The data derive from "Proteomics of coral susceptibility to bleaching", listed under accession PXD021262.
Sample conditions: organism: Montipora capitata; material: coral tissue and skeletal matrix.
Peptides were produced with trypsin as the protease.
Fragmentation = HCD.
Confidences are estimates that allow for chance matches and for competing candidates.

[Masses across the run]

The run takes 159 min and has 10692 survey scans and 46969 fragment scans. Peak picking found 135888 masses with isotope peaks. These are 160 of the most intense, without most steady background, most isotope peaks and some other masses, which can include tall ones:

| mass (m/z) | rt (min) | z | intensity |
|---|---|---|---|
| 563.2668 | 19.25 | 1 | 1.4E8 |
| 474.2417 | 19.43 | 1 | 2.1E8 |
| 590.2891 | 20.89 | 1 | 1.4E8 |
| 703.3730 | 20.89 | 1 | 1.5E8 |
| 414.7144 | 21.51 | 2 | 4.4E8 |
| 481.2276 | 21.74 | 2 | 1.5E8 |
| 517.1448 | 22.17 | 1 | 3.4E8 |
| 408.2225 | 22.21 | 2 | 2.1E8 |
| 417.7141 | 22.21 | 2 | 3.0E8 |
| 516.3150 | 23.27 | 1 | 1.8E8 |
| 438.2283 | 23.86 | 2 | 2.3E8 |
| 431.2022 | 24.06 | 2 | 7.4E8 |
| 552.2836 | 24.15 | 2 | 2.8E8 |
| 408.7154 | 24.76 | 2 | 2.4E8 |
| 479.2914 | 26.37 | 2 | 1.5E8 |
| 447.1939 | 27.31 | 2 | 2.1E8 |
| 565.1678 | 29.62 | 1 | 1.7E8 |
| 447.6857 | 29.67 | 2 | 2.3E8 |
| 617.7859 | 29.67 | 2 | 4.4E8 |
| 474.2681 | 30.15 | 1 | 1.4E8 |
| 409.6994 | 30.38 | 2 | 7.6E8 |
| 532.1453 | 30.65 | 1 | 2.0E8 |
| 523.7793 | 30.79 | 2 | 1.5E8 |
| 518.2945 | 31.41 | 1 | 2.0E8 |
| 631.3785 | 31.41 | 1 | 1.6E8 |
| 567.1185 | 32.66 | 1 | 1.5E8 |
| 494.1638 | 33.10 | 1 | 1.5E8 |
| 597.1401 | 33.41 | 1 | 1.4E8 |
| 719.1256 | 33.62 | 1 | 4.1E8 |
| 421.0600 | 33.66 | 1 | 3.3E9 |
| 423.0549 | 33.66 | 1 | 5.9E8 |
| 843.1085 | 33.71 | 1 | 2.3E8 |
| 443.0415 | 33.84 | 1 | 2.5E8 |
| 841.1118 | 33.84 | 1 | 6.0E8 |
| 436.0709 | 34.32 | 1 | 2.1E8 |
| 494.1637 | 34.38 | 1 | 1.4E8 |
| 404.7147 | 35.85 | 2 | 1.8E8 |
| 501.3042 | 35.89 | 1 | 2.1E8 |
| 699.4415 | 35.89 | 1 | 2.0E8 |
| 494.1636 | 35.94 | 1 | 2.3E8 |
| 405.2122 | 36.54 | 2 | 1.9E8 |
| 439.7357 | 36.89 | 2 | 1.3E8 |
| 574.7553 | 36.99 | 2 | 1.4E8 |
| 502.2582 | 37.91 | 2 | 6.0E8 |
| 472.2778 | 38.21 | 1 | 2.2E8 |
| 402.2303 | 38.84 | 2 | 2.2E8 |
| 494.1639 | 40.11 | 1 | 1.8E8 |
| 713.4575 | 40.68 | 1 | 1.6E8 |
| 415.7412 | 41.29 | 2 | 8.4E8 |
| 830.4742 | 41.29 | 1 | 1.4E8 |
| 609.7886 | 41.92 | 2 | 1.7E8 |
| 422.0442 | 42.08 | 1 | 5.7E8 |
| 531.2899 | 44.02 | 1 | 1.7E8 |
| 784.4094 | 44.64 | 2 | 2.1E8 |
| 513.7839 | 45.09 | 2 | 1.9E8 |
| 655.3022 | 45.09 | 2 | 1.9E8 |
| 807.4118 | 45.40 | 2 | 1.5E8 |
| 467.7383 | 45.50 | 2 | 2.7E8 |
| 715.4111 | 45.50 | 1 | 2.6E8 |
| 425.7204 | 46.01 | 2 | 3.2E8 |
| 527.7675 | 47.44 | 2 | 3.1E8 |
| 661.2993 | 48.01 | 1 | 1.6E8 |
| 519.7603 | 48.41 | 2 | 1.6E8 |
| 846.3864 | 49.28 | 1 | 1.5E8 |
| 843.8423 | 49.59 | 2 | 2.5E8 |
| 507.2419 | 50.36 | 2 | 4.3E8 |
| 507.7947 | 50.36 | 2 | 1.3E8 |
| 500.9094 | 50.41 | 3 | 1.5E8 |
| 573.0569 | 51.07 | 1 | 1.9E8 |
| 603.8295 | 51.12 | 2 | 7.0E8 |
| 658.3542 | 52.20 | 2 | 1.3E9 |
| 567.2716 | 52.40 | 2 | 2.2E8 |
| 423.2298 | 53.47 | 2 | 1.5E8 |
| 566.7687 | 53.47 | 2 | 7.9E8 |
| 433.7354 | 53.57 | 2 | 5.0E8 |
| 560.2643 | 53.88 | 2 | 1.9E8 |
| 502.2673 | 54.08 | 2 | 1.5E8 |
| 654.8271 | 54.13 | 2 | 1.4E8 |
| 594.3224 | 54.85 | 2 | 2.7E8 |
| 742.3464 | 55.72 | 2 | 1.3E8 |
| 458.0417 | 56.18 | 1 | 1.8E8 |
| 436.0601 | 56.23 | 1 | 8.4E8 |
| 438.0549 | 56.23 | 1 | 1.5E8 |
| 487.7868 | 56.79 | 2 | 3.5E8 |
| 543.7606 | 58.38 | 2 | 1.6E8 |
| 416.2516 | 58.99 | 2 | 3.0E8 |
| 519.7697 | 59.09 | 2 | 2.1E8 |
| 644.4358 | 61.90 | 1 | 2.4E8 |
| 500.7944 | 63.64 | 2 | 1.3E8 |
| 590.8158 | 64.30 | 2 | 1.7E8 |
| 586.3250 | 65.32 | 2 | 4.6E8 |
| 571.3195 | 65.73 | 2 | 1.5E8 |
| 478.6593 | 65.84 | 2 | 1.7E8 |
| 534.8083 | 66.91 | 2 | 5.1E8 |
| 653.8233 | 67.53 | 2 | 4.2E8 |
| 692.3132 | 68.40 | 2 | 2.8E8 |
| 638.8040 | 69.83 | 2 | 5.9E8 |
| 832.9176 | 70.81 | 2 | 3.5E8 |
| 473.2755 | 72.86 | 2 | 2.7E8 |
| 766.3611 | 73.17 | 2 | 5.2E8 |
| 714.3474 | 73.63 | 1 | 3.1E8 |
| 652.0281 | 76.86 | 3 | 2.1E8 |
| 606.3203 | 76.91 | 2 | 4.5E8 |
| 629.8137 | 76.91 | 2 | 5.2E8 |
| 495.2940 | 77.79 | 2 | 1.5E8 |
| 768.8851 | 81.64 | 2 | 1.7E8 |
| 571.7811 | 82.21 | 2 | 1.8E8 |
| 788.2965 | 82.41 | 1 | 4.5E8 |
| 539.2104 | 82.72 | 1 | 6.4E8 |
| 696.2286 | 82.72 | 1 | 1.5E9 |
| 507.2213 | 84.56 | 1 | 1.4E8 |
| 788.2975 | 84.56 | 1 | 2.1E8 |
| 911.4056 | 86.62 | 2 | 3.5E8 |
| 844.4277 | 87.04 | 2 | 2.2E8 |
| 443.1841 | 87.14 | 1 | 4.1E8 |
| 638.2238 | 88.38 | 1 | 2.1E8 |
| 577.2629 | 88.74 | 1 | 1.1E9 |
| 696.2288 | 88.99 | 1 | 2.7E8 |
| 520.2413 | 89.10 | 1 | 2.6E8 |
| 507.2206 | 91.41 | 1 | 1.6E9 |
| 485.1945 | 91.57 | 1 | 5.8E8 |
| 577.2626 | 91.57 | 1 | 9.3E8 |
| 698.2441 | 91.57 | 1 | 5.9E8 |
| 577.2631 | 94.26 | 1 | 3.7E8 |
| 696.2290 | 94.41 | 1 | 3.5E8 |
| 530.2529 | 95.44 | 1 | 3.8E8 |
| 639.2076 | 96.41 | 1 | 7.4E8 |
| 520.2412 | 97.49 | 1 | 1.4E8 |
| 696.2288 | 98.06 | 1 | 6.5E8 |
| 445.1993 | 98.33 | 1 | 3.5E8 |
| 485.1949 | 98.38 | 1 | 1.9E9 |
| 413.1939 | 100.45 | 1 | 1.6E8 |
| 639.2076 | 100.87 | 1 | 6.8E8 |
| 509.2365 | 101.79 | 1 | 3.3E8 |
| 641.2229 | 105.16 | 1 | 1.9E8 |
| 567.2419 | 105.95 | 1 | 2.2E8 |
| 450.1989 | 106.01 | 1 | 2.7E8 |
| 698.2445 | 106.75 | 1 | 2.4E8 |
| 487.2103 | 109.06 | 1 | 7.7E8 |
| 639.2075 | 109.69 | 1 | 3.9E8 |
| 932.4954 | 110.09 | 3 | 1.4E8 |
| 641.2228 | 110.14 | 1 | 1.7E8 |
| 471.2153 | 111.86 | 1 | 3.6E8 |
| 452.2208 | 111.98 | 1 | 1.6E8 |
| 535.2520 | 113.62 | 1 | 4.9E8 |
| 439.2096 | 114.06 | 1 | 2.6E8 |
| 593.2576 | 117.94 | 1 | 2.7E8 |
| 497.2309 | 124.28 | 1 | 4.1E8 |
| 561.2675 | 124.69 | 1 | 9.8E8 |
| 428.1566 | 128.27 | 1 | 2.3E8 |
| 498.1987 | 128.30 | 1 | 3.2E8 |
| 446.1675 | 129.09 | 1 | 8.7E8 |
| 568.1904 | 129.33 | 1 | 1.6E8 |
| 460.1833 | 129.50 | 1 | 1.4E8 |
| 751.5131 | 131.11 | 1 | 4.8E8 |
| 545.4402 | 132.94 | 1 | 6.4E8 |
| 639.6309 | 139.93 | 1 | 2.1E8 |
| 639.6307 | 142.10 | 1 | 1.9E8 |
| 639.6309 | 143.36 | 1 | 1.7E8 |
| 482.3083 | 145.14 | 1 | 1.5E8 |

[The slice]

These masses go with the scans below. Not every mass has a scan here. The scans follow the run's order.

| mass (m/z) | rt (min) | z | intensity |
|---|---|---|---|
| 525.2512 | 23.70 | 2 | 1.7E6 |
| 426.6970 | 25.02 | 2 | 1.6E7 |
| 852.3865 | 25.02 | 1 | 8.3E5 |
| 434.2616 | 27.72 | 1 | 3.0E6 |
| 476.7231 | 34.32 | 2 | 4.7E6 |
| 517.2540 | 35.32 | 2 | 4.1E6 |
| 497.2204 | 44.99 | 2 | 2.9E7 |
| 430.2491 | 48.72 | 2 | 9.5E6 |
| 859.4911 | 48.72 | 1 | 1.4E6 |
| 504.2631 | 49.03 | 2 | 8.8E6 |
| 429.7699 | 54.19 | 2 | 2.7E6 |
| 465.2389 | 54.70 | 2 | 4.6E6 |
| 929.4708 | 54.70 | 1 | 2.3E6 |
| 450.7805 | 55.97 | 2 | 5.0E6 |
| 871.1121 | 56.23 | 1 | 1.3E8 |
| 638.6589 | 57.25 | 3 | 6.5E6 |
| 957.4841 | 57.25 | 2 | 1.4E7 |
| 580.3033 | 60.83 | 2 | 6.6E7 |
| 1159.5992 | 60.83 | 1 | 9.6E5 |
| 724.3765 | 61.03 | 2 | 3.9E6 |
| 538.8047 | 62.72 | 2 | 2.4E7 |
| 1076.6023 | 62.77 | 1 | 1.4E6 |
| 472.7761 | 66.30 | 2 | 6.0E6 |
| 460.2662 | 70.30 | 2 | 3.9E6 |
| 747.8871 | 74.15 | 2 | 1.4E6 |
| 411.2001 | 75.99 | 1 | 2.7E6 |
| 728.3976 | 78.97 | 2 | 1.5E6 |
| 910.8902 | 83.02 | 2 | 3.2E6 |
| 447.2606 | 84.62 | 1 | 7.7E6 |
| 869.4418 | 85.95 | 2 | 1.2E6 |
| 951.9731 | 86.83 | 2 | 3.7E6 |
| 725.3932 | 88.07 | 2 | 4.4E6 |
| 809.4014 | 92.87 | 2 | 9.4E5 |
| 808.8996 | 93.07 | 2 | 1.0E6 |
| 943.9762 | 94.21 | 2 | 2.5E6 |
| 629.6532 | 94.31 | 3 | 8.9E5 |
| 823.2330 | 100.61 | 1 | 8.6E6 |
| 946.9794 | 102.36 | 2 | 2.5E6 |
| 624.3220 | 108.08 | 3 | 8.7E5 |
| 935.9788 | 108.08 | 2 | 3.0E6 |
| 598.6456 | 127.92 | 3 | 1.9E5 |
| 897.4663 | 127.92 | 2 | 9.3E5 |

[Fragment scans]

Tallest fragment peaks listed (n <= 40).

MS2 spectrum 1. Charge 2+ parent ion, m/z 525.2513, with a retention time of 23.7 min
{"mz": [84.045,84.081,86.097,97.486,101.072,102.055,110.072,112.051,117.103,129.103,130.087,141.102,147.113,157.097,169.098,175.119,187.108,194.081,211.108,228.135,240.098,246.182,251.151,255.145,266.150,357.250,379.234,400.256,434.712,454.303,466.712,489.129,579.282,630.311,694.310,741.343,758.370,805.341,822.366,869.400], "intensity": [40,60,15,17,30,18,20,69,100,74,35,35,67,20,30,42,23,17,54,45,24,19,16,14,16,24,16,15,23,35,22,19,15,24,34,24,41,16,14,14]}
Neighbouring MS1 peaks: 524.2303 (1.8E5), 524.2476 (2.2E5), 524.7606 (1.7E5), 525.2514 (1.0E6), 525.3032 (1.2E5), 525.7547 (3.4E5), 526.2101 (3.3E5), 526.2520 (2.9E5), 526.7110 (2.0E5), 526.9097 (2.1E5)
Matches:
#1 VQQDDM(+15.99)AVK (almost certain)
Peak assignments:
84.05: imm Q-NH3
84.08: imm K-NH3
101.07: imm Q
129.10: y1-H2O+
130.09: y1-NH3+
147.11: y1+
211.11: b2-NH3+
228.14: b2+
246.18: y2+
400.26: y4-CH4SO+
466.71: y8-H2O++
579.28: y5+
630.31: y6-CH4SO+
694.31: y6+
758.37: y7-CH4SO+
805.34: y7-NH3+
822.37: y7+

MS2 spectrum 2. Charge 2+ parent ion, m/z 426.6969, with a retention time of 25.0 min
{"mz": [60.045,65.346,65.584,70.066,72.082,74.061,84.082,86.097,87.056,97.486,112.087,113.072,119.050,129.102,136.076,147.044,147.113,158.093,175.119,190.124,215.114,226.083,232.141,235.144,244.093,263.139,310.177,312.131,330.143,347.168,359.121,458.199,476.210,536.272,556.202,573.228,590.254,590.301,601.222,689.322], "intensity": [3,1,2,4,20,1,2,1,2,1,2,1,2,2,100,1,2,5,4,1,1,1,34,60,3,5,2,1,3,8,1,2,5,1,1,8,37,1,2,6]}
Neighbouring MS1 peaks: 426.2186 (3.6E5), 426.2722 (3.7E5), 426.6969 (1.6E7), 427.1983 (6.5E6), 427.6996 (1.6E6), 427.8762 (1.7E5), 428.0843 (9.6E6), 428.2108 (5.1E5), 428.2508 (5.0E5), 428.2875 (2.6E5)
Matches:
#1 YVNEDGR (almost certain)
Peak assignments:
72.08: imm V
87.06: imm N
112.09: imm R-NH3
136.08: imm Y
158.09: y1-NH3+
175.12: y1+
215.11: y2-NH3+
226.08: internal NE-H2O
232.14: y2+
235.14: a2+
244.09: internal NE
263.14: b2+
330.14: y3-NH3+
347.17: y3+
359.12: internal NED
458.20: y4-H2O+
476.21: y4+
573.23: y5-NH3+
590.25: y5+
689.32: y6+

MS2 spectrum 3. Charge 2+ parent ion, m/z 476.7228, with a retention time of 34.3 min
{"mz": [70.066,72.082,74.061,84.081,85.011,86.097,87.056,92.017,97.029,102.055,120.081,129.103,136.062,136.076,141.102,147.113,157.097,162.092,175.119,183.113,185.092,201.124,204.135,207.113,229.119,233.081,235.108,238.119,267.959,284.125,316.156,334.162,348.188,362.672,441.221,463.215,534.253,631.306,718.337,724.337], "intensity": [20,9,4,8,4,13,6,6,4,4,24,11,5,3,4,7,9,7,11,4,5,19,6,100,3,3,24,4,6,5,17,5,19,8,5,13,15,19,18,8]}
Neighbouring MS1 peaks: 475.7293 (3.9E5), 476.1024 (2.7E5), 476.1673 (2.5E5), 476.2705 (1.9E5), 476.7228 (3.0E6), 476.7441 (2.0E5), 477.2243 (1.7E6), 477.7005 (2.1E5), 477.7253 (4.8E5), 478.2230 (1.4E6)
Matches:
#1 SFSPADGSGK (almost certain)
Peak assignments:
70.07: imm P
84.08: imm K-NH3
120.08: imm F
129.10: y1-H2O+
147.11: y1+
157.10: internal SP-CO
185.09: internal SP
204.14: y2+
207.11: a2+
235.11: b2+
284.13: internal PAD
316.16: y7++
348.19: y4+
463.22: y5+
534.25: y6+
631.31: y7+
718.34: y8+

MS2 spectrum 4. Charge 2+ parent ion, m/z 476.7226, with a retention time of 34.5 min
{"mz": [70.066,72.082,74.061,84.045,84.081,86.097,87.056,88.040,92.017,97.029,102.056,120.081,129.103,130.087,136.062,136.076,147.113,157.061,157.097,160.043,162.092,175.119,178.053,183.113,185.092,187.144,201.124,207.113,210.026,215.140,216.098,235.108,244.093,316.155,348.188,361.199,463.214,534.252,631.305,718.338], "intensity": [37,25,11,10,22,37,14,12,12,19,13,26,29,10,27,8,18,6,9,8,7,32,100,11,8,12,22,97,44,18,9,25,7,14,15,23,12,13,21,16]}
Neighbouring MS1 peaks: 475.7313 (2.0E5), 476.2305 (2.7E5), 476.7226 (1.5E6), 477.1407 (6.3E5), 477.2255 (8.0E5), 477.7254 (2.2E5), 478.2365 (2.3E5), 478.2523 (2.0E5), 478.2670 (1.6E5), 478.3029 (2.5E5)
The same precursor as scan 3 and at about the same time. Recurring here: that scan's b2+, y1+, y4+, y5+, y6+, y7+, y7++ and y8+.
Matches:
#1 SFSPADGSGK (almost certain)
Peak assignments:
70.07: imm P
84.08: imm K-NH3
88.04: imm D
120.08: imm F
129.10: y1-H2O+
130.09: y1-NH3+
147.11: y1+
207.11: a2+
235.11: b2+
244.09: internal ADG
316.16: y7++
348.19: y4+
463.21: y5+
534.25: y6+
631.31: y7+
718.34: y8+

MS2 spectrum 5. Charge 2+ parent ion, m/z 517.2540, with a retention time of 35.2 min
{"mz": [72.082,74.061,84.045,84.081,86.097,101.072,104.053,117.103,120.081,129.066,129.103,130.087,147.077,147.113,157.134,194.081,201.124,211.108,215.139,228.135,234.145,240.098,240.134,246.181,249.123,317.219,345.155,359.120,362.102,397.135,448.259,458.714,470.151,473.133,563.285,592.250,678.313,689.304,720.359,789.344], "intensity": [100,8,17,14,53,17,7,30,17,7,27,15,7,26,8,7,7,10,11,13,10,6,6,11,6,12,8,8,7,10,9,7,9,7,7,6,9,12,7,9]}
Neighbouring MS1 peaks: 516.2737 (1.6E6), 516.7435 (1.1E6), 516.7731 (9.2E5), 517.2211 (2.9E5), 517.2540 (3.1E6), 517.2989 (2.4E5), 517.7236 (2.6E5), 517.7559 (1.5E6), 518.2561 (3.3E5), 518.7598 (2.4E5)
Against scan 1, this peptide measures about 15.99 Da lighter. Recurring here: scan 1's b2+, y1+ and y2+. Moved by the same mass: scan 1's y5+ to 563.29, y6+ to 678.31.
Matches:
#1 VQQDDMAVK (almost certain)
Peak assignments:
72.08: imm V
84.05: imm Q-NH3
84.08: imm K-NH3
101.07: imm Q
104.05: imm M
129.10: y1-H2O+
130.09: y1-NH3+
147.11: y1+
211.11: b2-NH3+
228.14: b2+
246.18: y2+
317.22: y3+
359.12: internal QDD
362.10: internal DDM
448.26: y4+
458.71: y8-H2O++
563.29: y5+
678.31: y6+
789.34: y7-NH3+

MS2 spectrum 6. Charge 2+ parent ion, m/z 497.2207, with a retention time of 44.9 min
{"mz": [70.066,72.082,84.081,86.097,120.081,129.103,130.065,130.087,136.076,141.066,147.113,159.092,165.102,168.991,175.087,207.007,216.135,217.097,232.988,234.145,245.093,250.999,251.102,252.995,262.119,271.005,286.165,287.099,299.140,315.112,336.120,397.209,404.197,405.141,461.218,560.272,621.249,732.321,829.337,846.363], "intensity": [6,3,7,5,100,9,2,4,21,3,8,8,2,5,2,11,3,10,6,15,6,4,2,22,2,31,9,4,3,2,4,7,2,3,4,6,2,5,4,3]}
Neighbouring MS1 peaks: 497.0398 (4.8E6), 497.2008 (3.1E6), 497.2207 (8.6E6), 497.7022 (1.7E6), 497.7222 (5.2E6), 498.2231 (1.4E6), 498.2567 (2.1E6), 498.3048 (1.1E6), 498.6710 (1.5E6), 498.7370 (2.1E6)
Matches:
#1 FNGDYYSK (almost certain)
Peak assignments:
84.08: imm K-NH3
120.08: imm F
129.10: y1-H2O+
130.09: y1-NH3+
136.08: imm Y
147.11: y1+
216.14: y2-H2O+
234.15: y2+
245.09: b2-NH3+
251.10: internal YS
262.12: b2+
287.10: internal NGD
336.12: internal GDY
397.21: y3+
560.27: y4+
732.32: y6+
829.34: y7-NH3+
846.36: y7+

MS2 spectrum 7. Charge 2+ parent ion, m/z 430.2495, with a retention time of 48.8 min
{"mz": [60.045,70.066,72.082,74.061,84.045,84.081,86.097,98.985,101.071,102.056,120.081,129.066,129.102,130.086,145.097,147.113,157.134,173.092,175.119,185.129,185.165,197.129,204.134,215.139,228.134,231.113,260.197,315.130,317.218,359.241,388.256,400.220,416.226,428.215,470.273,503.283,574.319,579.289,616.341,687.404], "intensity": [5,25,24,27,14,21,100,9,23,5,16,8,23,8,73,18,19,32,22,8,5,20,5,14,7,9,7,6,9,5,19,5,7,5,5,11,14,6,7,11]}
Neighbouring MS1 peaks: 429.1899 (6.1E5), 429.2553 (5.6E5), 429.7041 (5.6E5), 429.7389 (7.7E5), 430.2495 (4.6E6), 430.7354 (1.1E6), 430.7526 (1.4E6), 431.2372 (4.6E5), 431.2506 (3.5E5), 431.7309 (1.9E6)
Matches:
#1 TAIEGAIGK (highly likely)
Peak assignments:
74.06: a1+
84.05: imm E-H2O
84.08: imm K-NH3
86.10: imm L/I
101.07: internal GA-CO
102.06: imm E
129.07: internal GA
129.10: y1-H2O+
130.09: y1-NH3+
145.10: a2+
147.11: y1+
157.13: internal AI-CO
173.09: b2+
185.13: internal AI
204.13: y2+
317.22: y3+
388.26: y4+
574.32: y6+
687.40: y7+

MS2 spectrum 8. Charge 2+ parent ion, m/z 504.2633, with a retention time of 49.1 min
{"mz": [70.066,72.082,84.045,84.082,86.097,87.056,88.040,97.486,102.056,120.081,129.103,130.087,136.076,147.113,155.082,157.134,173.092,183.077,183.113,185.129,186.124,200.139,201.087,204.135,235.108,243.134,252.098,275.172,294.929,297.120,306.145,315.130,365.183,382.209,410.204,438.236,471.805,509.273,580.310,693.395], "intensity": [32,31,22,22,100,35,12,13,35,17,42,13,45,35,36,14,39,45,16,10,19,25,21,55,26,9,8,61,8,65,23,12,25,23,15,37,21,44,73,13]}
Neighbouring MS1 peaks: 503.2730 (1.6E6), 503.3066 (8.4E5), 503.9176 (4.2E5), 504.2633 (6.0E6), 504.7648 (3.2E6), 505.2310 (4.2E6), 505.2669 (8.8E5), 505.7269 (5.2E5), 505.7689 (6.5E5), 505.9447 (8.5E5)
Matches:
#1 EANLAASFGK (about even)
#2 EANIAAYAGK (less likely)
The fragments do not clearly separate these candidates.
Peak assignments, taking the likeliest candidate:
84.05: imm E-H2O
84.08: imm K-NH3
86.10: imm L/I
87.06: imm N
102.06: a1+
120.08: imm F
129.10: y1-H2O+
130.09: y1-NH3+
147.11: y1+
157.13: internal LA-CO
173.09: a2+
183.08: b2-H2O+
185.13: internal LA
186.12: y2-H2O+
201.09: b2+
204.14: y2+
235.11: internal SF
297.12: b3-H2O+
306.15: internal ASF
315.13: b3+
410.20: b4-H2O+
438.24: y4+
509.27: y5+
580.31: y6+
693.40: y7+

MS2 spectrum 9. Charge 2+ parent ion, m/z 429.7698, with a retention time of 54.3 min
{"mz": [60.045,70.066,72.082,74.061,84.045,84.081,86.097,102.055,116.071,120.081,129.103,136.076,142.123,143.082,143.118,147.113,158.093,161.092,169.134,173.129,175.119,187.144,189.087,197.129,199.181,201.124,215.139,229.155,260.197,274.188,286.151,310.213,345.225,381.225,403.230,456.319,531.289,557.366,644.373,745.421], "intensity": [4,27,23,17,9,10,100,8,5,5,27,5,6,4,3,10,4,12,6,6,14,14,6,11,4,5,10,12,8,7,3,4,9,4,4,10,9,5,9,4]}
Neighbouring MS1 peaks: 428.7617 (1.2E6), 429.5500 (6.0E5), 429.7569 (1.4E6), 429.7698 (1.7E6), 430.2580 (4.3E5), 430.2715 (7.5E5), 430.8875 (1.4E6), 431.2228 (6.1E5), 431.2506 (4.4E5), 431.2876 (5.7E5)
Matches:
#1 TLSSIPLK (less likely)
#2 TSITPVLK (less likely)
#3 SLTPLSLK (less likely)
The fragments do not clearly separate these candidates.
Peak assignments, taking the likeliest candidate:
60.05: imm S
70.07: imm P
74.06: a1+
84.08: imm K-NH3
86.10: imm L/I
129.10: y1-H2O+
147.11: y1+
173.13: internal LS-CO
187.14: a2+
197.13: b2-H2O+
201.12: internal LS
215.14: b2+
260.20: y2+
557.37: y5+

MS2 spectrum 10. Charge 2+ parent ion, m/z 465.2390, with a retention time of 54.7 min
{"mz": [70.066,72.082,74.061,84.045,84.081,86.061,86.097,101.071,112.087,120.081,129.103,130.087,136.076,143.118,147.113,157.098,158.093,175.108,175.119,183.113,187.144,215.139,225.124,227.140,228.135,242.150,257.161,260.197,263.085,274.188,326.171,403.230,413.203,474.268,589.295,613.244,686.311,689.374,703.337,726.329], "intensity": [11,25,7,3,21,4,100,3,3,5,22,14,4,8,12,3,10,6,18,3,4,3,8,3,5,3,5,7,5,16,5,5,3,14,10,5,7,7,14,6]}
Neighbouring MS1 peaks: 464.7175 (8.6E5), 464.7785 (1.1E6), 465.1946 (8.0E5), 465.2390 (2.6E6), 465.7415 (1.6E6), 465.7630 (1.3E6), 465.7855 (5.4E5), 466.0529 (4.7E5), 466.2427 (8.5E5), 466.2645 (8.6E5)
Matches:
#1 (+42.01)-ALNDAEVR (highly likely)
Peak assignments:
72.08: imm V
84.05: imm E-H2O
86.06: a1+
86.10: imm L/I
112.09: imm R-NH3
158.09: y1-NH3+
175.12: y1+
227.14: b2+
228.14: internal LN
257.16: y2-NH3+
274.19: y2+
403.23: y3+
474.27: y4+
589.30: y5+
686.31: y6-NH3+
703.34: y6+

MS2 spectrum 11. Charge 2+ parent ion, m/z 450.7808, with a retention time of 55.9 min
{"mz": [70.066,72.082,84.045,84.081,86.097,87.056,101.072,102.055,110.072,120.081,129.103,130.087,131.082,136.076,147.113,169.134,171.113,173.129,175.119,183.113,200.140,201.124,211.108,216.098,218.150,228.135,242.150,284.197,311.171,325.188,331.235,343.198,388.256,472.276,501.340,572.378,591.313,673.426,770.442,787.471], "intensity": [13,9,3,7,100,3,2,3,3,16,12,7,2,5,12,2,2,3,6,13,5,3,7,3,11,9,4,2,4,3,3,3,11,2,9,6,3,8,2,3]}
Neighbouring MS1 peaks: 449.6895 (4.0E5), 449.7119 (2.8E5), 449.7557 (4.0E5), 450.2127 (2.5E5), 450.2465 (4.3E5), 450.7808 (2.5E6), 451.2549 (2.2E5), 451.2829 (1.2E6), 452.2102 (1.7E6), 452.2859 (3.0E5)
Matches:
#1 LNTALGLAK (almost certain)
Peak assignments:
84.08: imm K-NH3
86.10: imm L/I
87.06: imm N
129.10: y1-H2O+
130.09: y1-NH3+
147.11: y1+
171.11: internal LG
200.14: a2+
201.12: y2-NH3+
211.11: b2-NH3+
216.10: internal NT
218.15: y2+
228.14: b2+
242.15: internal ALG
284.20: internal LGL
311.17: b3-H2O+
331.24: y3+
343.20: internal TALG
388.26: y4+
501.34: y5+
572.38: y6+
673.43: y7+
770.44: y8-NH3+
787.47: y8+

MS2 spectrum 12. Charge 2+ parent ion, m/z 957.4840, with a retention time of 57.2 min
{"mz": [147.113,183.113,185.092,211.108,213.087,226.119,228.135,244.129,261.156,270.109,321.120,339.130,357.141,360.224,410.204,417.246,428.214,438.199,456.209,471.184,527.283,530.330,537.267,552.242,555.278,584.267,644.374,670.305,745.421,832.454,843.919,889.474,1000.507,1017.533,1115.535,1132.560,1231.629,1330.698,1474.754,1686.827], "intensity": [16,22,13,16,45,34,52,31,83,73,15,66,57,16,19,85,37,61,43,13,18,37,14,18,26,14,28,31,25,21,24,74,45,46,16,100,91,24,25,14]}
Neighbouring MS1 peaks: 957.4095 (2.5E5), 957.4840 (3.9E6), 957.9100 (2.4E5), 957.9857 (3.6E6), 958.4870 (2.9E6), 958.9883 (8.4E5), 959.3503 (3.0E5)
Matches:
#1 INPDGSVVDQGSTNLGVNK (almost certain)
Peak assignments:
147.11: y1+
185.09: internal PD-CO
211.11: b2-NH3+
213.09: internal PD
228.14: b2+
244.13: y2-NH3+
261.16: y2+
270.11: internal PDG
357.14: internal PDGS
360.22: y3+
417.25: y4+
456.21: internal PDGSV
530.33: y5+
555.28: internal PDGSVV
584.27: b6+
644.37: y6+
745.42: y7+
832.45: y8+
843.92: y17++
889.47: y9+
1000.51: y10-NH3+
1017.53: y10+
1115.54: y11-NH3+
1132.56: y11+
1231.63: y12+
1330.70: y13+
1474.75: y15+
1686.83: y17+

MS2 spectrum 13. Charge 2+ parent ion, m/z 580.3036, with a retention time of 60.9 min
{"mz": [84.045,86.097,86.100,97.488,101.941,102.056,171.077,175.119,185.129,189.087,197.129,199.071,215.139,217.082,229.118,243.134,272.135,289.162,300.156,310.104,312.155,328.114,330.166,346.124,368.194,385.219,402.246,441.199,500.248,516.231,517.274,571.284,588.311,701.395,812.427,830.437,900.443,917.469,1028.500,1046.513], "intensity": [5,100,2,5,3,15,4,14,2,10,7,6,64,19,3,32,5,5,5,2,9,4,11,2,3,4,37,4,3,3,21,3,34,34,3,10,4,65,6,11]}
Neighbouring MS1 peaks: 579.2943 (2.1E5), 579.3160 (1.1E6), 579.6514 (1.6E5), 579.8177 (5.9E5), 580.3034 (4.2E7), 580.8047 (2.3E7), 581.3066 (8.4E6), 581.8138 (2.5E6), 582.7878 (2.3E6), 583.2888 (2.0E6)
Matches:
#1 LESELADLNR (almost certain)
Peak assignments:
84.05: imm E-H2O
86.10: imm L/I
102.06: imm E
175.12: y1+
185.13: internal LA
189.09: internal ES-CO
199.07: internal ES-H2O
215.14: a2+
217.08: internal ES
229.12: internal DL
243.13: b2+
272.14: y2-NH3+
289.16: y2+
300.16: internal LAD
312.16: b3-H2O+
328.11: internal ESE-H2O
330.17: b3+
346.12: internal ESE
385.22: y3-NH3+
402.25: y3+
441.20: b4-H2O+
500.25: y4-NH3+
517.27: y4+
571.28: y5-NH3+
588.31: y5+
701.40: y6+
812.43: y7-H2O+
830.44: y7+
900.44: y8-NH3+
917.47: y8+
1028.50: y9-H2O+
1046.51: y9+

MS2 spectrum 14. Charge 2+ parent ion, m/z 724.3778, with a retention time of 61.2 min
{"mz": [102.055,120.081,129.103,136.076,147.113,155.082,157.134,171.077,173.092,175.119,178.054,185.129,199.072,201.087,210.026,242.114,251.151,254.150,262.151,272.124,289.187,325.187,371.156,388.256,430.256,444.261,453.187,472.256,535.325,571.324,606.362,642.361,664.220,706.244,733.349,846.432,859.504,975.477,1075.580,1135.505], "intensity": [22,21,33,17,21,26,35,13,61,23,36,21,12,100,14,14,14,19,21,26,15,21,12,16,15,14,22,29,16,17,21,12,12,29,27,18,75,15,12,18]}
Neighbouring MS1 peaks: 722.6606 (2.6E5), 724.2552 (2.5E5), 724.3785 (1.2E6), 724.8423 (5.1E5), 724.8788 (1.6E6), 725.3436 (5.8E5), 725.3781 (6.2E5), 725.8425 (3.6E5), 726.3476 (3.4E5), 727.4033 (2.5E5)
Matches:
#1 AEATSEPGVAFVAAK (almost certain)
Peak assignments:
102.06: imm E
120.08: imm F
129.10: y1-H2O+
147.11: y1+
155.08: internal PG
173.09: a2+
201.09: b2+
254.15: internal PGV
272.12: b3+
289.19: y3+
325.19: internal PGVA
371.16: internal SEPG
388.26: y4+
430.26: y9++
472.26: internal PGVAF
535.33: y5+
571.32: internal PGVAFV
606.36: y6+
859.50: y9+
1075.58: y11+

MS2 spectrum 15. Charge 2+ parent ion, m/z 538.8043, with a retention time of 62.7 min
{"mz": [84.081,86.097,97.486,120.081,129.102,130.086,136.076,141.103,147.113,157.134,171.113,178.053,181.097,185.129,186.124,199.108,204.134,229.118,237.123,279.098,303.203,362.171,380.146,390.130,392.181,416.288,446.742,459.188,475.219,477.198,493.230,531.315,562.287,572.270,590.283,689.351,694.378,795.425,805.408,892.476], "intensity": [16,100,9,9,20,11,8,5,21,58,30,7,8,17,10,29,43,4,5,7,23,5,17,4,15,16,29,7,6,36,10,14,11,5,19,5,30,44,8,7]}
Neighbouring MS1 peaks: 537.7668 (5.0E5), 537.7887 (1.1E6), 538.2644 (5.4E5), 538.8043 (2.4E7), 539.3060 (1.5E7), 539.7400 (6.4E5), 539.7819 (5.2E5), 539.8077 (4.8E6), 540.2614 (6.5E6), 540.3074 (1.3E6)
Matches:
#1 LAPTYDLVGK (almost certain)
Peak assignments:
84.08: imm K-NH3
86.10: imm L/I
129.10: y1-H2O+
130.09: y1-NH3+
136.08: imm Y
147.11: y1+
157.13: a2+
171.11: internal PT-CO
181.10: internal PT-H2O
185.13: b2+
186.12: y2-H2O+
199.11: internal PT
204.13: y2+
229.12: internal DL
279.10: internal YD
303.20: y3+
362.17: internal PTY
380.15: internal TYD
392.18: internal YDL
416.29: y4+
446.74: y8++
477.20: internal PTYD
493.23: internal TYDL
531.32: y5+
590.28: internal PTYDL
689.35: internal PTYDLV
694.38: y6+
795.43: y7+
892.48: y8+

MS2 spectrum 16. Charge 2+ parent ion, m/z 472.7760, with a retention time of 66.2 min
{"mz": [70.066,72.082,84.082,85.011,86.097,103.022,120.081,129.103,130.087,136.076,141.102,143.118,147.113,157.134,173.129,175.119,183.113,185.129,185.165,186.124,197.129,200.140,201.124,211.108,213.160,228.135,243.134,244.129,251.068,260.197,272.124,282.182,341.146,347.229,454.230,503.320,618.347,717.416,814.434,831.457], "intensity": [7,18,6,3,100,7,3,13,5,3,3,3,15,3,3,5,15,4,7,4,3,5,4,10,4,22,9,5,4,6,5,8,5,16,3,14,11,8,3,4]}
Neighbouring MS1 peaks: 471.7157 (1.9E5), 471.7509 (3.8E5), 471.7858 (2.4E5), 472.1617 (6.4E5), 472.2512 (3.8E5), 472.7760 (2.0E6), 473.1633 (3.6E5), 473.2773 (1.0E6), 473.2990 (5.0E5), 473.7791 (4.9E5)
Matches:
#1 LNVN(+0.98)GVSLK (almost certain)
Peak assignments:
72.08: imm V
84.08: imm K-NH3
86.10: imm L/I
129.10: y1-H2O+
130.09: y1-NH3+
147.11: y1+
173.13: internal SL-CO
183.11: internal SL-H2O
200.14: a2+
201.12: internal SL
211.11: b2-NH3+
228.14: b2+
244.13: internal GVS
260.20: y2+
272.12: internal VN(+0.98)G
347.23: y3+
503.32: y5+
618.35: y6+
717.42: y7+
814.43: y8-NH3+
831.46: y8+

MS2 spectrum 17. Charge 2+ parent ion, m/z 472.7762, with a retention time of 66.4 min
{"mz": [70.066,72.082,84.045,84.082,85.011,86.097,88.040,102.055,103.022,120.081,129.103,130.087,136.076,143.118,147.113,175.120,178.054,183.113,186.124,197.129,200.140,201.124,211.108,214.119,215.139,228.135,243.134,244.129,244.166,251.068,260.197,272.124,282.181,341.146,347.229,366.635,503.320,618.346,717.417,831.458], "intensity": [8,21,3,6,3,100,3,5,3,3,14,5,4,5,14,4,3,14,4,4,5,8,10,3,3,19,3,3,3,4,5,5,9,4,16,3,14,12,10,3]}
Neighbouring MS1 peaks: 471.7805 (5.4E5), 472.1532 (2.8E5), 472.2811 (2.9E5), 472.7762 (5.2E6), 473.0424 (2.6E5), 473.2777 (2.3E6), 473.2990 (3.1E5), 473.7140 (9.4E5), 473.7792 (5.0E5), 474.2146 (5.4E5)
The same precursor as scan 16 and at about the same time. The peaks in common include that scan's b2+, y1+, y2+, y3+, y5+, y6+, y7+ and y8+.
Matches:
#1 LNVN(+0.98)GVSLK (almost certain)
Peak assignments:
72.08: imm V
84.08: imm K-NH3
86.10: imm L/I
129.10: y1-H2O+
130.09: y1-NH3+
147.11: y1+
183.11: internal SL-H2O
186.12: internal NV-CO
200.14: a2+
201.12: internal SL
211.11: b2-NH3+
214.12: internal NV
215.14: y4-NH3++
228.14: b2+
244.13: internal GVS
260.20: y2+
272.12: internal VN(+0.98)G
347.23: y3+
503.32: y5+
618.35: y6+
717.42: y7+
831.46: y8+

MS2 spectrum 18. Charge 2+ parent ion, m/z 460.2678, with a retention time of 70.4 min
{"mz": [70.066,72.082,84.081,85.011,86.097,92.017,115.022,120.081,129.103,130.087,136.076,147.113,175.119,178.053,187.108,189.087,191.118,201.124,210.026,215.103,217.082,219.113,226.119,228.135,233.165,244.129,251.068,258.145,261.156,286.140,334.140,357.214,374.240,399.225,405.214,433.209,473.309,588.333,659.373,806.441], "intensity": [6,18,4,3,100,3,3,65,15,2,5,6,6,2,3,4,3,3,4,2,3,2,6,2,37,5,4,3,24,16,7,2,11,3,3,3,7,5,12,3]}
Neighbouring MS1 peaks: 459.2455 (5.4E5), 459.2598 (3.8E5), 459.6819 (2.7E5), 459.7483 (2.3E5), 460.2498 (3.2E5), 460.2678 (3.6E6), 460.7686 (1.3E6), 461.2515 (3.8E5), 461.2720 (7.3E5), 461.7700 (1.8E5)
Matches:
#1 LFADVLNK (almost certain)
Peak assignments:
72.08: imm V
84.08: imm K-NH3
86.10: imm L/I
120.08: imm F
129.10: y1-H2O+
130.09: y1-NH3+
147.11: y1+
187.11: internal DV-CO
191.12: internal FA-CO
215.10: internal DV
219.11: internal FA
228.14: internal LN
233.17: a2+
244.13: y2-NH3+
261.16: b2+
286.14: internal ADV
334.14: internal FAD
357.21: y3-NH3+
374.24: y3+
399.23: internal ADVL
433.21: internal FADV
473.31: y4+
588.33: y5+
659.37: b6+
806.44: y7+

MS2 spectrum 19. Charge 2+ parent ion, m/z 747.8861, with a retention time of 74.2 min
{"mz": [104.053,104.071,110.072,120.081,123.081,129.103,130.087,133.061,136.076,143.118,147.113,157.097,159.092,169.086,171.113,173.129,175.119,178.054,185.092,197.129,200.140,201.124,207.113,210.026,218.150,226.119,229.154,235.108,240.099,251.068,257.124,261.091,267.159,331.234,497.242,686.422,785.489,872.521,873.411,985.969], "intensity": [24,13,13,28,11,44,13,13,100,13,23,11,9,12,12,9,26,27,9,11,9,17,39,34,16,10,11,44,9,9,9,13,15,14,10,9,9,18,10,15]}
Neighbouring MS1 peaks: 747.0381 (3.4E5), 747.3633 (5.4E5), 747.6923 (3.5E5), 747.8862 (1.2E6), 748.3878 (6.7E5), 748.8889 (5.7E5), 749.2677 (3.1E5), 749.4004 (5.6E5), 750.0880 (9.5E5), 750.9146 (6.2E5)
Matches:
#1 YAMEQSVQQVLAK (almost certain)
Peak assignments:
104.05: imm M
129.10: y1-H2O+
130.09: y1-NH3+
136.08: imm Y
147.11: y1+
200.14: y2-H2O+
201.12: y2-NH3+
207.11: a2+
218.15: y2+
235.11: b2+
257.12: internal QQ
261.09: internal ME
331.23: y3+
686.42: y6+
785.49: y7+
872.52: y8+

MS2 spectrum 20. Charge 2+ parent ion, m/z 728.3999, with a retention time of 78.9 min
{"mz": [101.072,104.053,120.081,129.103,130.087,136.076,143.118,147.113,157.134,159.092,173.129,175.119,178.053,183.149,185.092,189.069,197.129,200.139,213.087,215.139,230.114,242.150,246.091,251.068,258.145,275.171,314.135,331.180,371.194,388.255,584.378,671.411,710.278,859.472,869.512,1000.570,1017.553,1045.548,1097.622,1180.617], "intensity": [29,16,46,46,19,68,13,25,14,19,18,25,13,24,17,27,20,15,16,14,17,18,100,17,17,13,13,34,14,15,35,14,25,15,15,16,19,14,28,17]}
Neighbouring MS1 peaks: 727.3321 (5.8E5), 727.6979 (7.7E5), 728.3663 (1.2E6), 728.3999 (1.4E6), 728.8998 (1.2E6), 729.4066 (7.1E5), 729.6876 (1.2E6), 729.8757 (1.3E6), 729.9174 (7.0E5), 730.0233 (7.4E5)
Matches:
#1 MGGLPSELSPVLQK (almost certain)
Peak assignments:
101.07: imm Q
104.05: imm M
129.10: y1-H2O+
130.09: y1-NH3+
147.11: y1+
189.07: b2+
246.09: b3+
258.15: y2-NH3+
275.17: y2+
314.14: internal PSE
388.26: y3+
584.38: y5+
671.41: y6+
1000.57: y9+
1097.62: y10+

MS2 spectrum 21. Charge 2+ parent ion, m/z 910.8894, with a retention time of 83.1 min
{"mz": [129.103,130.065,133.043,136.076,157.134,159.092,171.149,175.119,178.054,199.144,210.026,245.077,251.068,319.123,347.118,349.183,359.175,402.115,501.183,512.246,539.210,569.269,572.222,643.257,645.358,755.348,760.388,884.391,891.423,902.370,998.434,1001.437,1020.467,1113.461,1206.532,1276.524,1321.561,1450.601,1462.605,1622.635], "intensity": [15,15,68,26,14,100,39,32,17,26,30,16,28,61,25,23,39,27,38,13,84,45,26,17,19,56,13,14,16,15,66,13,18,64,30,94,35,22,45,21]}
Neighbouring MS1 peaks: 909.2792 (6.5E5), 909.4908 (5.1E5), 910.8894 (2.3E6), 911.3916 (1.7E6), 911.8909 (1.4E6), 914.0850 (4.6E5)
Matches:
#1 VVC(+57.02)WYDNEWGYSSR (almost certain)
Peak assignments:
133.04: imm C(cam)
136.08: imm Y
159.09: imm W
171.15: a2+
175.12: y1+
199.14: b2+
319.12: internal C(+57.02)W-CO
347.12: internal C(+57.02)W
349.18: y3+
359.18: b3+
512.25: y4+
569.27: y5+
755.35: y6+
884.39: y7+
902.37: precursor-NH3++
998.43: y8+
1113.46: y9+
1276.52: y10+
1462.61: y11+
1622.64: y12+

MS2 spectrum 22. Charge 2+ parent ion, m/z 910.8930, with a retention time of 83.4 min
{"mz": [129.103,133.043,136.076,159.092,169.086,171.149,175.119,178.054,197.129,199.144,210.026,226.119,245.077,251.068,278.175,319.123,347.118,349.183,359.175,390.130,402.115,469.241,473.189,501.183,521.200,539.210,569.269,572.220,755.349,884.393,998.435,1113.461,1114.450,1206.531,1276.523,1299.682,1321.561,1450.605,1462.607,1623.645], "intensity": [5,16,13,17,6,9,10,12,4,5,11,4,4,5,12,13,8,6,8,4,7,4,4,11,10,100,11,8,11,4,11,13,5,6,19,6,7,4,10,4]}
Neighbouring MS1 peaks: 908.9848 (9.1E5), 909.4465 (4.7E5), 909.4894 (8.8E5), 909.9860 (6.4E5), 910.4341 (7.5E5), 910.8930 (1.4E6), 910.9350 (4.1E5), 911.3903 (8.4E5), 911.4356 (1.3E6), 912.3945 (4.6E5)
The same precursor as scan 21 and at about the same time. Shared peaks include that scan's y3+, y5+, y6+, y7+, y8+, y9+, y10+ and y11+.
Matches:
#1 VVC(+57.02)WYDNEWGYSSR (almost certain)
Peak assignments:
133.04: imm C(cam)
136.08: imm Y
159.09: imm W
171.15: a2+
175.12: y1+
199.14: b2+
349.18: y3+
359.18: b3+
569.27: y5+
755.35: y6+
884.39: y7+
998.44: y8+
1113.46: y9+
1276.52: y10+
1462.61: y11+

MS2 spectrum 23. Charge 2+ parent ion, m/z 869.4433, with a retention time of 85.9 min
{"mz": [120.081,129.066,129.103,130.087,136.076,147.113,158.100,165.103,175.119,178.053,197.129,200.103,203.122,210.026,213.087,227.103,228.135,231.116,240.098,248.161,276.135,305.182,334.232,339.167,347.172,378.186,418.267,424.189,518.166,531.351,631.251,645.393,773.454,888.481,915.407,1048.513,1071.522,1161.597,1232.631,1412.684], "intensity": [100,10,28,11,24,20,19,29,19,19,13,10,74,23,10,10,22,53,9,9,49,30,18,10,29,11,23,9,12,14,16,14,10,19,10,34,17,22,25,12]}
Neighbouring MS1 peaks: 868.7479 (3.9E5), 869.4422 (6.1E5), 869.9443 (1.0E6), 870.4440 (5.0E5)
Matches:
#1 MVFQAIC(+57.02)DQNLLGTK (almost certain)
Peak assignments:
120.08: imm F
129.10: y1-H2O+
130.09: y1-NH3+
147.11: y1+
200.10: internal QA
203.12: a2+
228.14: internal NL
231.12: b2+
248.16: y2+
276.14: internal FQ
305.18: y3+
347.17: internal FQA
378.19: b3+
418.27: y4+
518.17: internal C(+57.02)DQN
531.35: y5+
645.39: y6+
773.45: y7+
888.48: y8+
1048.51: y9+
1161.60: y10+
1232.63: y11+

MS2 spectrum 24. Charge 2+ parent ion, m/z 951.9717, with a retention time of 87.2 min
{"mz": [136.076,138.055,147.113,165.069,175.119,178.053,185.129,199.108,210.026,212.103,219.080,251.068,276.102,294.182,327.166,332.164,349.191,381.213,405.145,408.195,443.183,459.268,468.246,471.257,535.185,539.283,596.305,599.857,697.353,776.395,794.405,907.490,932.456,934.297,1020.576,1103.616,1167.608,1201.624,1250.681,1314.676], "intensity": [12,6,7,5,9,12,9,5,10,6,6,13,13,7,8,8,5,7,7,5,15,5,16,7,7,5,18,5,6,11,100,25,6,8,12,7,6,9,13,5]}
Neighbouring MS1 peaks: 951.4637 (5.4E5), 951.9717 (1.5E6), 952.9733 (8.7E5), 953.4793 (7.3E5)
Matches:
#1 LAM(+15.99)QEFM(+15.99)LLPTGASSFK (almost certain)
Peak assignments:
147.11: y1+
185.13: b2+
199.11: internal PT
219.08: internal AM(+15.99)
276.10: internal M(+15.99)Q
294.18: y2+
327.17: internal PTGA
332.16: b3+
381.21: y3+
405.15: internal M(+15.99)QE
408.20: internal FM(+15.99)L
468.25: y4+
539.28: y5+
596.31: y6+
697.35: y7+
776.40: y8-H2O+
794.41: y8+
907.49: y9+
932.46: b8-CH4SO+
1020.58: y10+
1103.62: y11-CH4SO+
1167.61: y11+
1250.68: y12-CH4SO+
1314.68: y12+

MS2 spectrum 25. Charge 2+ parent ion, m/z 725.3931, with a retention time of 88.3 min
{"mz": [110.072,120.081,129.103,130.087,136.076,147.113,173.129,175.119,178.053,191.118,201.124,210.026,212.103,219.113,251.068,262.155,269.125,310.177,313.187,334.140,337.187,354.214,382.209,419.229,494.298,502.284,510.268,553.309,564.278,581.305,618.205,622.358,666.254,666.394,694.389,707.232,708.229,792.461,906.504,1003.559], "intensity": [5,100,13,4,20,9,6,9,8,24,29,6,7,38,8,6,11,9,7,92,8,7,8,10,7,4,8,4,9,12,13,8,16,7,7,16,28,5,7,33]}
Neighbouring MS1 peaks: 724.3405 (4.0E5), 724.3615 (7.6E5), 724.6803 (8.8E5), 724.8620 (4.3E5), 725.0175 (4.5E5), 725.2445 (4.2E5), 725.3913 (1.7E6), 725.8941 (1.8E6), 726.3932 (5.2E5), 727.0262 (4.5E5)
Matches:
#1 FADIPNGIQALYK (almost certain)
Peak assignments:
120.08: imm F
129.10: y1-H2O+
130.09: y1-NH3+
136.08: imm Y
147.11: y1+
191.12: a2+
212.10: internal PN
219.11: b2+
269.13: internal PNG
310.18: y2+
313.19: internal IQA
334.14: b3+
382.21: internal IPNG
494.30: y4+
502.28: y9++
510.27: internal PNGIQ
581.31: internal PNGIQA
622.36: y5+
792.46: y7+
906.50: y8+
1003.56: y9+

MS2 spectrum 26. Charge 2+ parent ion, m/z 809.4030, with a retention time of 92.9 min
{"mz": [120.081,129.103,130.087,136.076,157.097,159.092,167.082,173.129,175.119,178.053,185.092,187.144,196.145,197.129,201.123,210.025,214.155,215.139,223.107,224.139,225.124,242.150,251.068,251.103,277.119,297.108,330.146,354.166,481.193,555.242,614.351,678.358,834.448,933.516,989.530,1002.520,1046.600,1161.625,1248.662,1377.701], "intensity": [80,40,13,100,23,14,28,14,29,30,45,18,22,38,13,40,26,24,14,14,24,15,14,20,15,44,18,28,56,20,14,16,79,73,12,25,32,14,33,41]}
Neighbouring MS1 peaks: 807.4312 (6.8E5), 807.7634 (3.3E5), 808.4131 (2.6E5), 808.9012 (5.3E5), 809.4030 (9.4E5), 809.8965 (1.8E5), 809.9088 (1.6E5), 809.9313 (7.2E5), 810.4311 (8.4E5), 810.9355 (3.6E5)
Matches:
#1 LTGKDVVFEFPSYD as its M+1 isotope (more likely than not)
Peak assignments:
120.08: imm F
136.08: imm Y
187.14: a2+
197.13: b2-H2O+
215.14: b2+
297.11: y2+
481.19: y4+
614.35: b6+
989.53: b9+

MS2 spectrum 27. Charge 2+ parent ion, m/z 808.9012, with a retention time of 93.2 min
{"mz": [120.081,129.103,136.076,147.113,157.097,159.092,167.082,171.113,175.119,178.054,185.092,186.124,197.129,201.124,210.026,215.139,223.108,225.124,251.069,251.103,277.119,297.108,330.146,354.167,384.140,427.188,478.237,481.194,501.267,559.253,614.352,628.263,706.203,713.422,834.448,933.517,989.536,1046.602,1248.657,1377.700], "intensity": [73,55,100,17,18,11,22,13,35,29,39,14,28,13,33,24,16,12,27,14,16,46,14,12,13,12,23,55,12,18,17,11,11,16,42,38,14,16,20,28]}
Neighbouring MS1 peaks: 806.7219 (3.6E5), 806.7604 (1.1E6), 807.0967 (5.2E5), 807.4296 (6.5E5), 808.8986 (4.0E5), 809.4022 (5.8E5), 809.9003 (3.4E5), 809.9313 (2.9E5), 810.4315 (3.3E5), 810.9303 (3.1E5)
Matches:
#1 LTGKDVVFEFPSYD (almost certain)
Peak assignments:
120.08: imm F
136.08: imm Y
197.13: b2-H2O+
215.14: b2+
297.11: y2+
384.14: y3+
481.19: y4+
614.35: b6+
628.26: y5+
713.42: b7+
989.54: b9+

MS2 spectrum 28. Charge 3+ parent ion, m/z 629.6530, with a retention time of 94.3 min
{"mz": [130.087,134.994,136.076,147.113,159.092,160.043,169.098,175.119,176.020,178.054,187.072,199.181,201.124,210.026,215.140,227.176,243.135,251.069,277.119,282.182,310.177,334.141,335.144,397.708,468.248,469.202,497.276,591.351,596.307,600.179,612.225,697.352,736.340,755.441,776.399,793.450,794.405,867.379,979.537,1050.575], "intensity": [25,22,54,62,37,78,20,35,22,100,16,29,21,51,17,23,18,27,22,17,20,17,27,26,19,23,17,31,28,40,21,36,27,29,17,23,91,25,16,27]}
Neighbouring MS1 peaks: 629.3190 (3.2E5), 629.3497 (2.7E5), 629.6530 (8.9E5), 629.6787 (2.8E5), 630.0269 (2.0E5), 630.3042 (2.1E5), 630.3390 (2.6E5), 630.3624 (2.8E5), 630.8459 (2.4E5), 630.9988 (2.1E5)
Against scan 24, the neutral mass is about 15.99 Da lighter. Shared peaks include that scan's y1+, y4+, y6+, y7+ and y8+.
Matches:
#1 LAM(+15.99)QEFMLLPTGASSFK (more likely than not)
#2 LAMQEFM(+15.99)LLPTGASSFK (less likely)
The peaks do not settle the modification site.
Peak assignments, taking the likeliest candidate:
130.09: y1-NH3+
147.11: y1+
397.71: y8++
468.25: y4+
596.31: y6+
697.35: y7+
736.34: b6+
776.40: y8-H2O+
794.41: y8+
867.38: b7+

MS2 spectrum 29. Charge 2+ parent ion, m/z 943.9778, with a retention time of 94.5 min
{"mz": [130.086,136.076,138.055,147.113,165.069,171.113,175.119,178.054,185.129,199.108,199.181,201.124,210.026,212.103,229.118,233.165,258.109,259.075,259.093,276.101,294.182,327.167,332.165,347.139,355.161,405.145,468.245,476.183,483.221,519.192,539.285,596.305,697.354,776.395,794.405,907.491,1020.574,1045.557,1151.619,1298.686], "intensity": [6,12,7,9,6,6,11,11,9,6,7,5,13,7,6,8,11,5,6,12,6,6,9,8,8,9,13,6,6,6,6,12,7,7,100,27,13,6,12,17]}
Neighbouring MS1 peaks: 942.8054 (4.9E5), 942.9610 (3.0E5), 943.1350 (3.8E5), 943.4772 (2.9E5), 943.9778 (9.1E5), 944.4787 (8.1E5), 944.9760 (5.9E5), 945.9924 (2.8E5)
Compared with scan 24, the neutral mass is about 15.99 Da lighter. Recurring here: scan 24's y2+, y4+, y5+, y6+, y7+, y8+, y9+ and y10+. Moved by the same mass: scan 24's y11+ to 1151.62, y12+ to 1298.69.
Matches:
#1 LAM(+15.99)QEFMLLPTGASSFK (almost certain)
Peak assignments:
130.09: y1-NH3+
147.11: y1+
171.11: internal PT-CO
185.13: b2+
199.11: internal PT
258.11: internal QE
276.10: internal M(+15.99)Q
294.18: y2+
327.17: internal PTGA
332.17: b3+
347.14: internal AM(+15.99)Q
405.15: internal M(+15.99)QE
468.25: y4+
476.18: internal AM(+15.99)QE
539.29: y5+
596.31: y6+
697.35: y7+
776.40: y8-H2O+
794.41: y8+
907.49: y9+
1020.57: y10+
1151.62: y11+
1298.69: y12+

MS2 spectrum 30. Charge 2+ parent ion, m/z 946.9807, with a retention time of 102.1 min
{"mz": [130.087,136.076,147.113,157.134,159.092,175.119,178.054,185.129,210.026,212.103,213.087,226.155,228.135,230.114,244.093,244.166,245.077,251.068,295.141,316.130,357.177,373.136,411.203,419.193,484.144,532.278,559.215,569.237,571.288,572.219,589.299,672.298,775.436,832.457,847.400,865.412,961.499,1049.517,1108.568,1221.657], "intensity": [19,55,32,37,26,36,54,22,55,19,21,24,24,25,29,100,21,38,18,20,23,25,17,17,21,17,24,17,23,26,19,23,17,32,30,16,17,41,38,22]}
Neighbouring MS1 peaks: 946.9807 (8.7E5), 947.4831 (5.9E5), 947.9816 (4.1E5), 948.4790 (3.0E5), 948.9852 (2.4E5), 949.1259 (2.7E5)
Matches:
#1 IAGDEWLFEGP(+15.99)GTFIPK (more likely than not)
Peak assignments:
130.09: y1-NH3+
147.11: y1+
157.13: a2+
159.09: imm W
185.13: b2+
226.16: y2-H2O+
244.09: internal AGD
244.17: y2+
357.18: b4+
373.14: internal AGDE
419.19: internal P(+15.99)GTF
532.28: internal P(+15.99)GTFI
672.30: b6+
775.44: y7+
832.46: y8+
961.50: y9+
1108.57: y10+
1221.66: y11+

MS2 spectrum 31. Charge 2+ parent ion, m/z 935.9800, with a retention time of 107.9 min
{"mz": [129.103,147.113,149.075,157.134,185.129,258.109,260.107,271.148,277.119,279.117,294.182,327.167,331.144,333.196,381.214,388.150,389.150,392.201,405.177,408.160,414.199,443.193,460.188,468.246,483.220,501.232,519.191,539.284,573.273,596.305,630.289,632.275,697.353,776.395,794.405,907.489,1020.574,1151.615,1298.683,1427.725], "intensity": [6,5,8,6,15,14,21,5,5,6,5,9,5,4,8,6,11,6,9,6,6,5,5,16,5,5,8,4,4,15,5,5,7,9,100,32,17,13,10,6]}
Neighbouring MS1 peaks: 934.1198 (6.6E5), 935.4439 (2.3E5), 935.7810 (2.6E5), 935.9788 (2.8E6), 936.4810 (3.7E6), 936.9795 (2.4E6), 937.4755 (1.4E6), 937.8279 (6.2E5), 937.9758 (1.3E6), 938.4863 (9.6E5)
Against scan 29, the neutral mass is about 16.00 Da lighter. Shared peaks include scan 29's y5+, y6+, y7+, y8+, y9+, y10+, y11+ and y12+.
Matches:
#1 LAMQEFMLLPTGASSFK (almost certain)
Peak assignments:
129.10: y1-H2O+
147.11: y1+
157.13: a2+
185.13: b2+
258.11: internal QE
260.11: internal MQ
277.12: internal EF
279.12: internal FM
294.18: y2+
327.17: internal PTGA
331.14: internal AMQ
381.21: y3+
389.15: internal MQE
392.20: internal FML
405.18: internal QEF
408.16: internal EFM
414.20: internal PTGAS
460.19: internal AMQE
468.25: y4+
501.23: internal PTGASS
539.28: y5+
573.27: b5+
596.31: y6+
697.35: y7+
776.40: y8-H2O+
794.41: y8+
907.49: y9+
1020.57: y10+
1151.62: y11+
1298.68: y12+
1427.73: y13+

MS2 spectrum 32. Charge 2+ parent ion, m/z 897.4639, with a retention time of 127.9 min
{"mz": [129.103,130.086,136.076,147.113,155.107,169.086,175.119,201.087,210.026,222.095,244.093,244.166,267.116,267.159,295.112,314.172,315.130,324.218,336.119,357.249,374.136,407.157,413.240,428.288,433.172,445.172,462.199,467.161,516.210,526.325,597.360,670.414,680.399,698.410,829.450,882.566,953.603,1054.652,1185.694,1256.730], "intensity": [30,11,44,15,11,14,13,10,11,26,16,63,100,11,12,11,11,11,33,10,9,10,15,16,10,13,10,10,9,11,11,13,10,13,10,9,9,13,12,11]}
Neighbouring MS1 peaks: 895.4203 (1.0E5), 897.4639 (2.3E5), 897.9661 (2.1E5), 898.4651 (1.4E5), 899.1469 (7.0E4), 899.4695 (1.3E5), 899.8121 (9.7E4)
Matches:
#1 MYGDAAMTALVLEALPK (almost certain)
Peak assignments:
129.10: y1-H2O+
130.09: y1-NH3+
136.08: imm Y
147.11: y1+
201.09: internal EA
244.09: internal GDA
244.17: y2+
267.12: a2+
295.11: b2+
314.17: internal LEA
315.13: internal GDAA
336.12: internal YGD
357.25: y3+
407.16: internal YGDA
413.24: internal VLEA
428.29: y4+
467.16: b4+
670.41: y6+
882.57: y8+
953.60: y9+
1054.65: y10+
1185.69: y11+
1256.73: y12+

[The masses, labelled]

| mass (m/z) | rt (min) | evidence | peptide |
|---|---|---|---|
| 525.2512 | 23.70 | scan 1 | VQQDDM(+15.99)AVK |
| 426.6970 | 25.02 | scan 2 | YVNEDGR |
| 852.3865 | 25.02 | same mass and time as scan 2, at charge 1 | YVNEDGR |
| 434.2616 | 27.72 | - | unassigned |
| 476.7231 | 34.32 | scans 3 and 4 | SFSPADGSGK |
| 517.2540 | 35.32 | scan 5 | VQQDDMAVK |
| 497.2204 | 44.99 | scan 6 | FNGDYYSK |
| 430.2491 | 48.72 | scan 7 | TAIEGAIGK |
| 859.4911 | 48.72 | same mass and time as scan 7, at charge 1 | TAIEGAIGK |
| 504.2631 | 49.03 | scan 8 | EANLAASFGK (uncertain) |
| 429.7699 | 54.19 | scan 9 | TLSSIPLK (only a guess) |
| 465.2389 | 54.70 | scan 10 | (+42.01)-ALNDAEVR |
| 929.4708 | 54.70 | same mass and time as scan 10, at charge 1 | (+42.01)-ALNDAEVR |
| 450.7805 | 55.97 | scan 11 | LNTALGLAK |
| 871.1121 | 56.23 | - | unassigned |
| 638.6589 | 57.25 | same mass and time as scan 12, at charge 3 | INPDGSVVDQGSTNLGVNK |
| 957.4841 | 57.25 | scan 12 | INPDGSVVDQGSTNLGVNK |
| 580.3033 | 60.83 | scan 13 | LESELADLNR |
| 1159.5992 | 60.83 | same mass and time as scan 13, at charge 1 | LESELADLNR |
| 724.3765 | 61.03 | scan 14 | AEATSEPGVAFVAAK |
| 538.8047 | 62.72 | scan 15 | LAPTYDLVGK |
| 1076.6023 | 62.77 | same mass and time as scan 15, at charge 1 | LAPTYDLVGK |
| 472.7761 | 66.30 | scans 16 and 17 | LNVN(+0.98)GVSLK |
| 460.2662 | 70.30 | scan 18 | LFADVLNK |
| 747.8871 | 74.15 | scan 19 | YAMEQSVQQVLAK |
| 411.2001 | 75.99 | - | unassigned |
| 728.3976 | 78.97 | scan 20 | MGGLPSELSPVLQK |
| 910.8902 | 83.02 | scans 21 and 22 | VVC(+57.02)WYDNEWGYSSR |
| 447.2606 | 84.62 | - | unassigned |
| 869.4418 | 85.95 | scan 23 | MVFQAIC(+57.02)DQNLLGTK |
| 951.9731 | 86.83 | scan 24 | LAM(+15.99)QEFM(+15.99)LLPTGASSFK |
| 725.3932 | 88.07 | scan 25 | FADIPNGIQALYK |
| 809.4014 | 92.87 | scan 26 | LTGKDVVFEFPSYD as its M+1 isotope (uncertain) |
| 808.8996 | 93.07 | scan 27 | LTGKDVVFEFPSYD |
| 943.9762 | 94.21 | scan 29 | LAM(+15.99)QEFMLLPTGASSFK |
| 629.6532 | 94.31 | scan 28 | LAM(+15.99)QEFMLLPTGASSFK (site uncertain) |
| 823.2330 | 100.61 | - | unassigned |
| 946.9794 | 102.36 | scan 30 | IAGDEWLFEGP(+15.99)GTFIPK (uncertain) |
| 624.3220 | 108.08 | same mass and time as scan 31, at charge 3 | LAMQEFMLLPTGASSFK |
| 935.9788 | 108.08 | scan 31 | LAMQEFMLLPTGASSFK |
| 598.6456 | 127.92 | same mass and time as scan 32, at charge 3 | MYGDAAMTALVLEALPK |
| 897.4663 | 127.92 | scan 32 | MYGDAAMTALVLEALPK |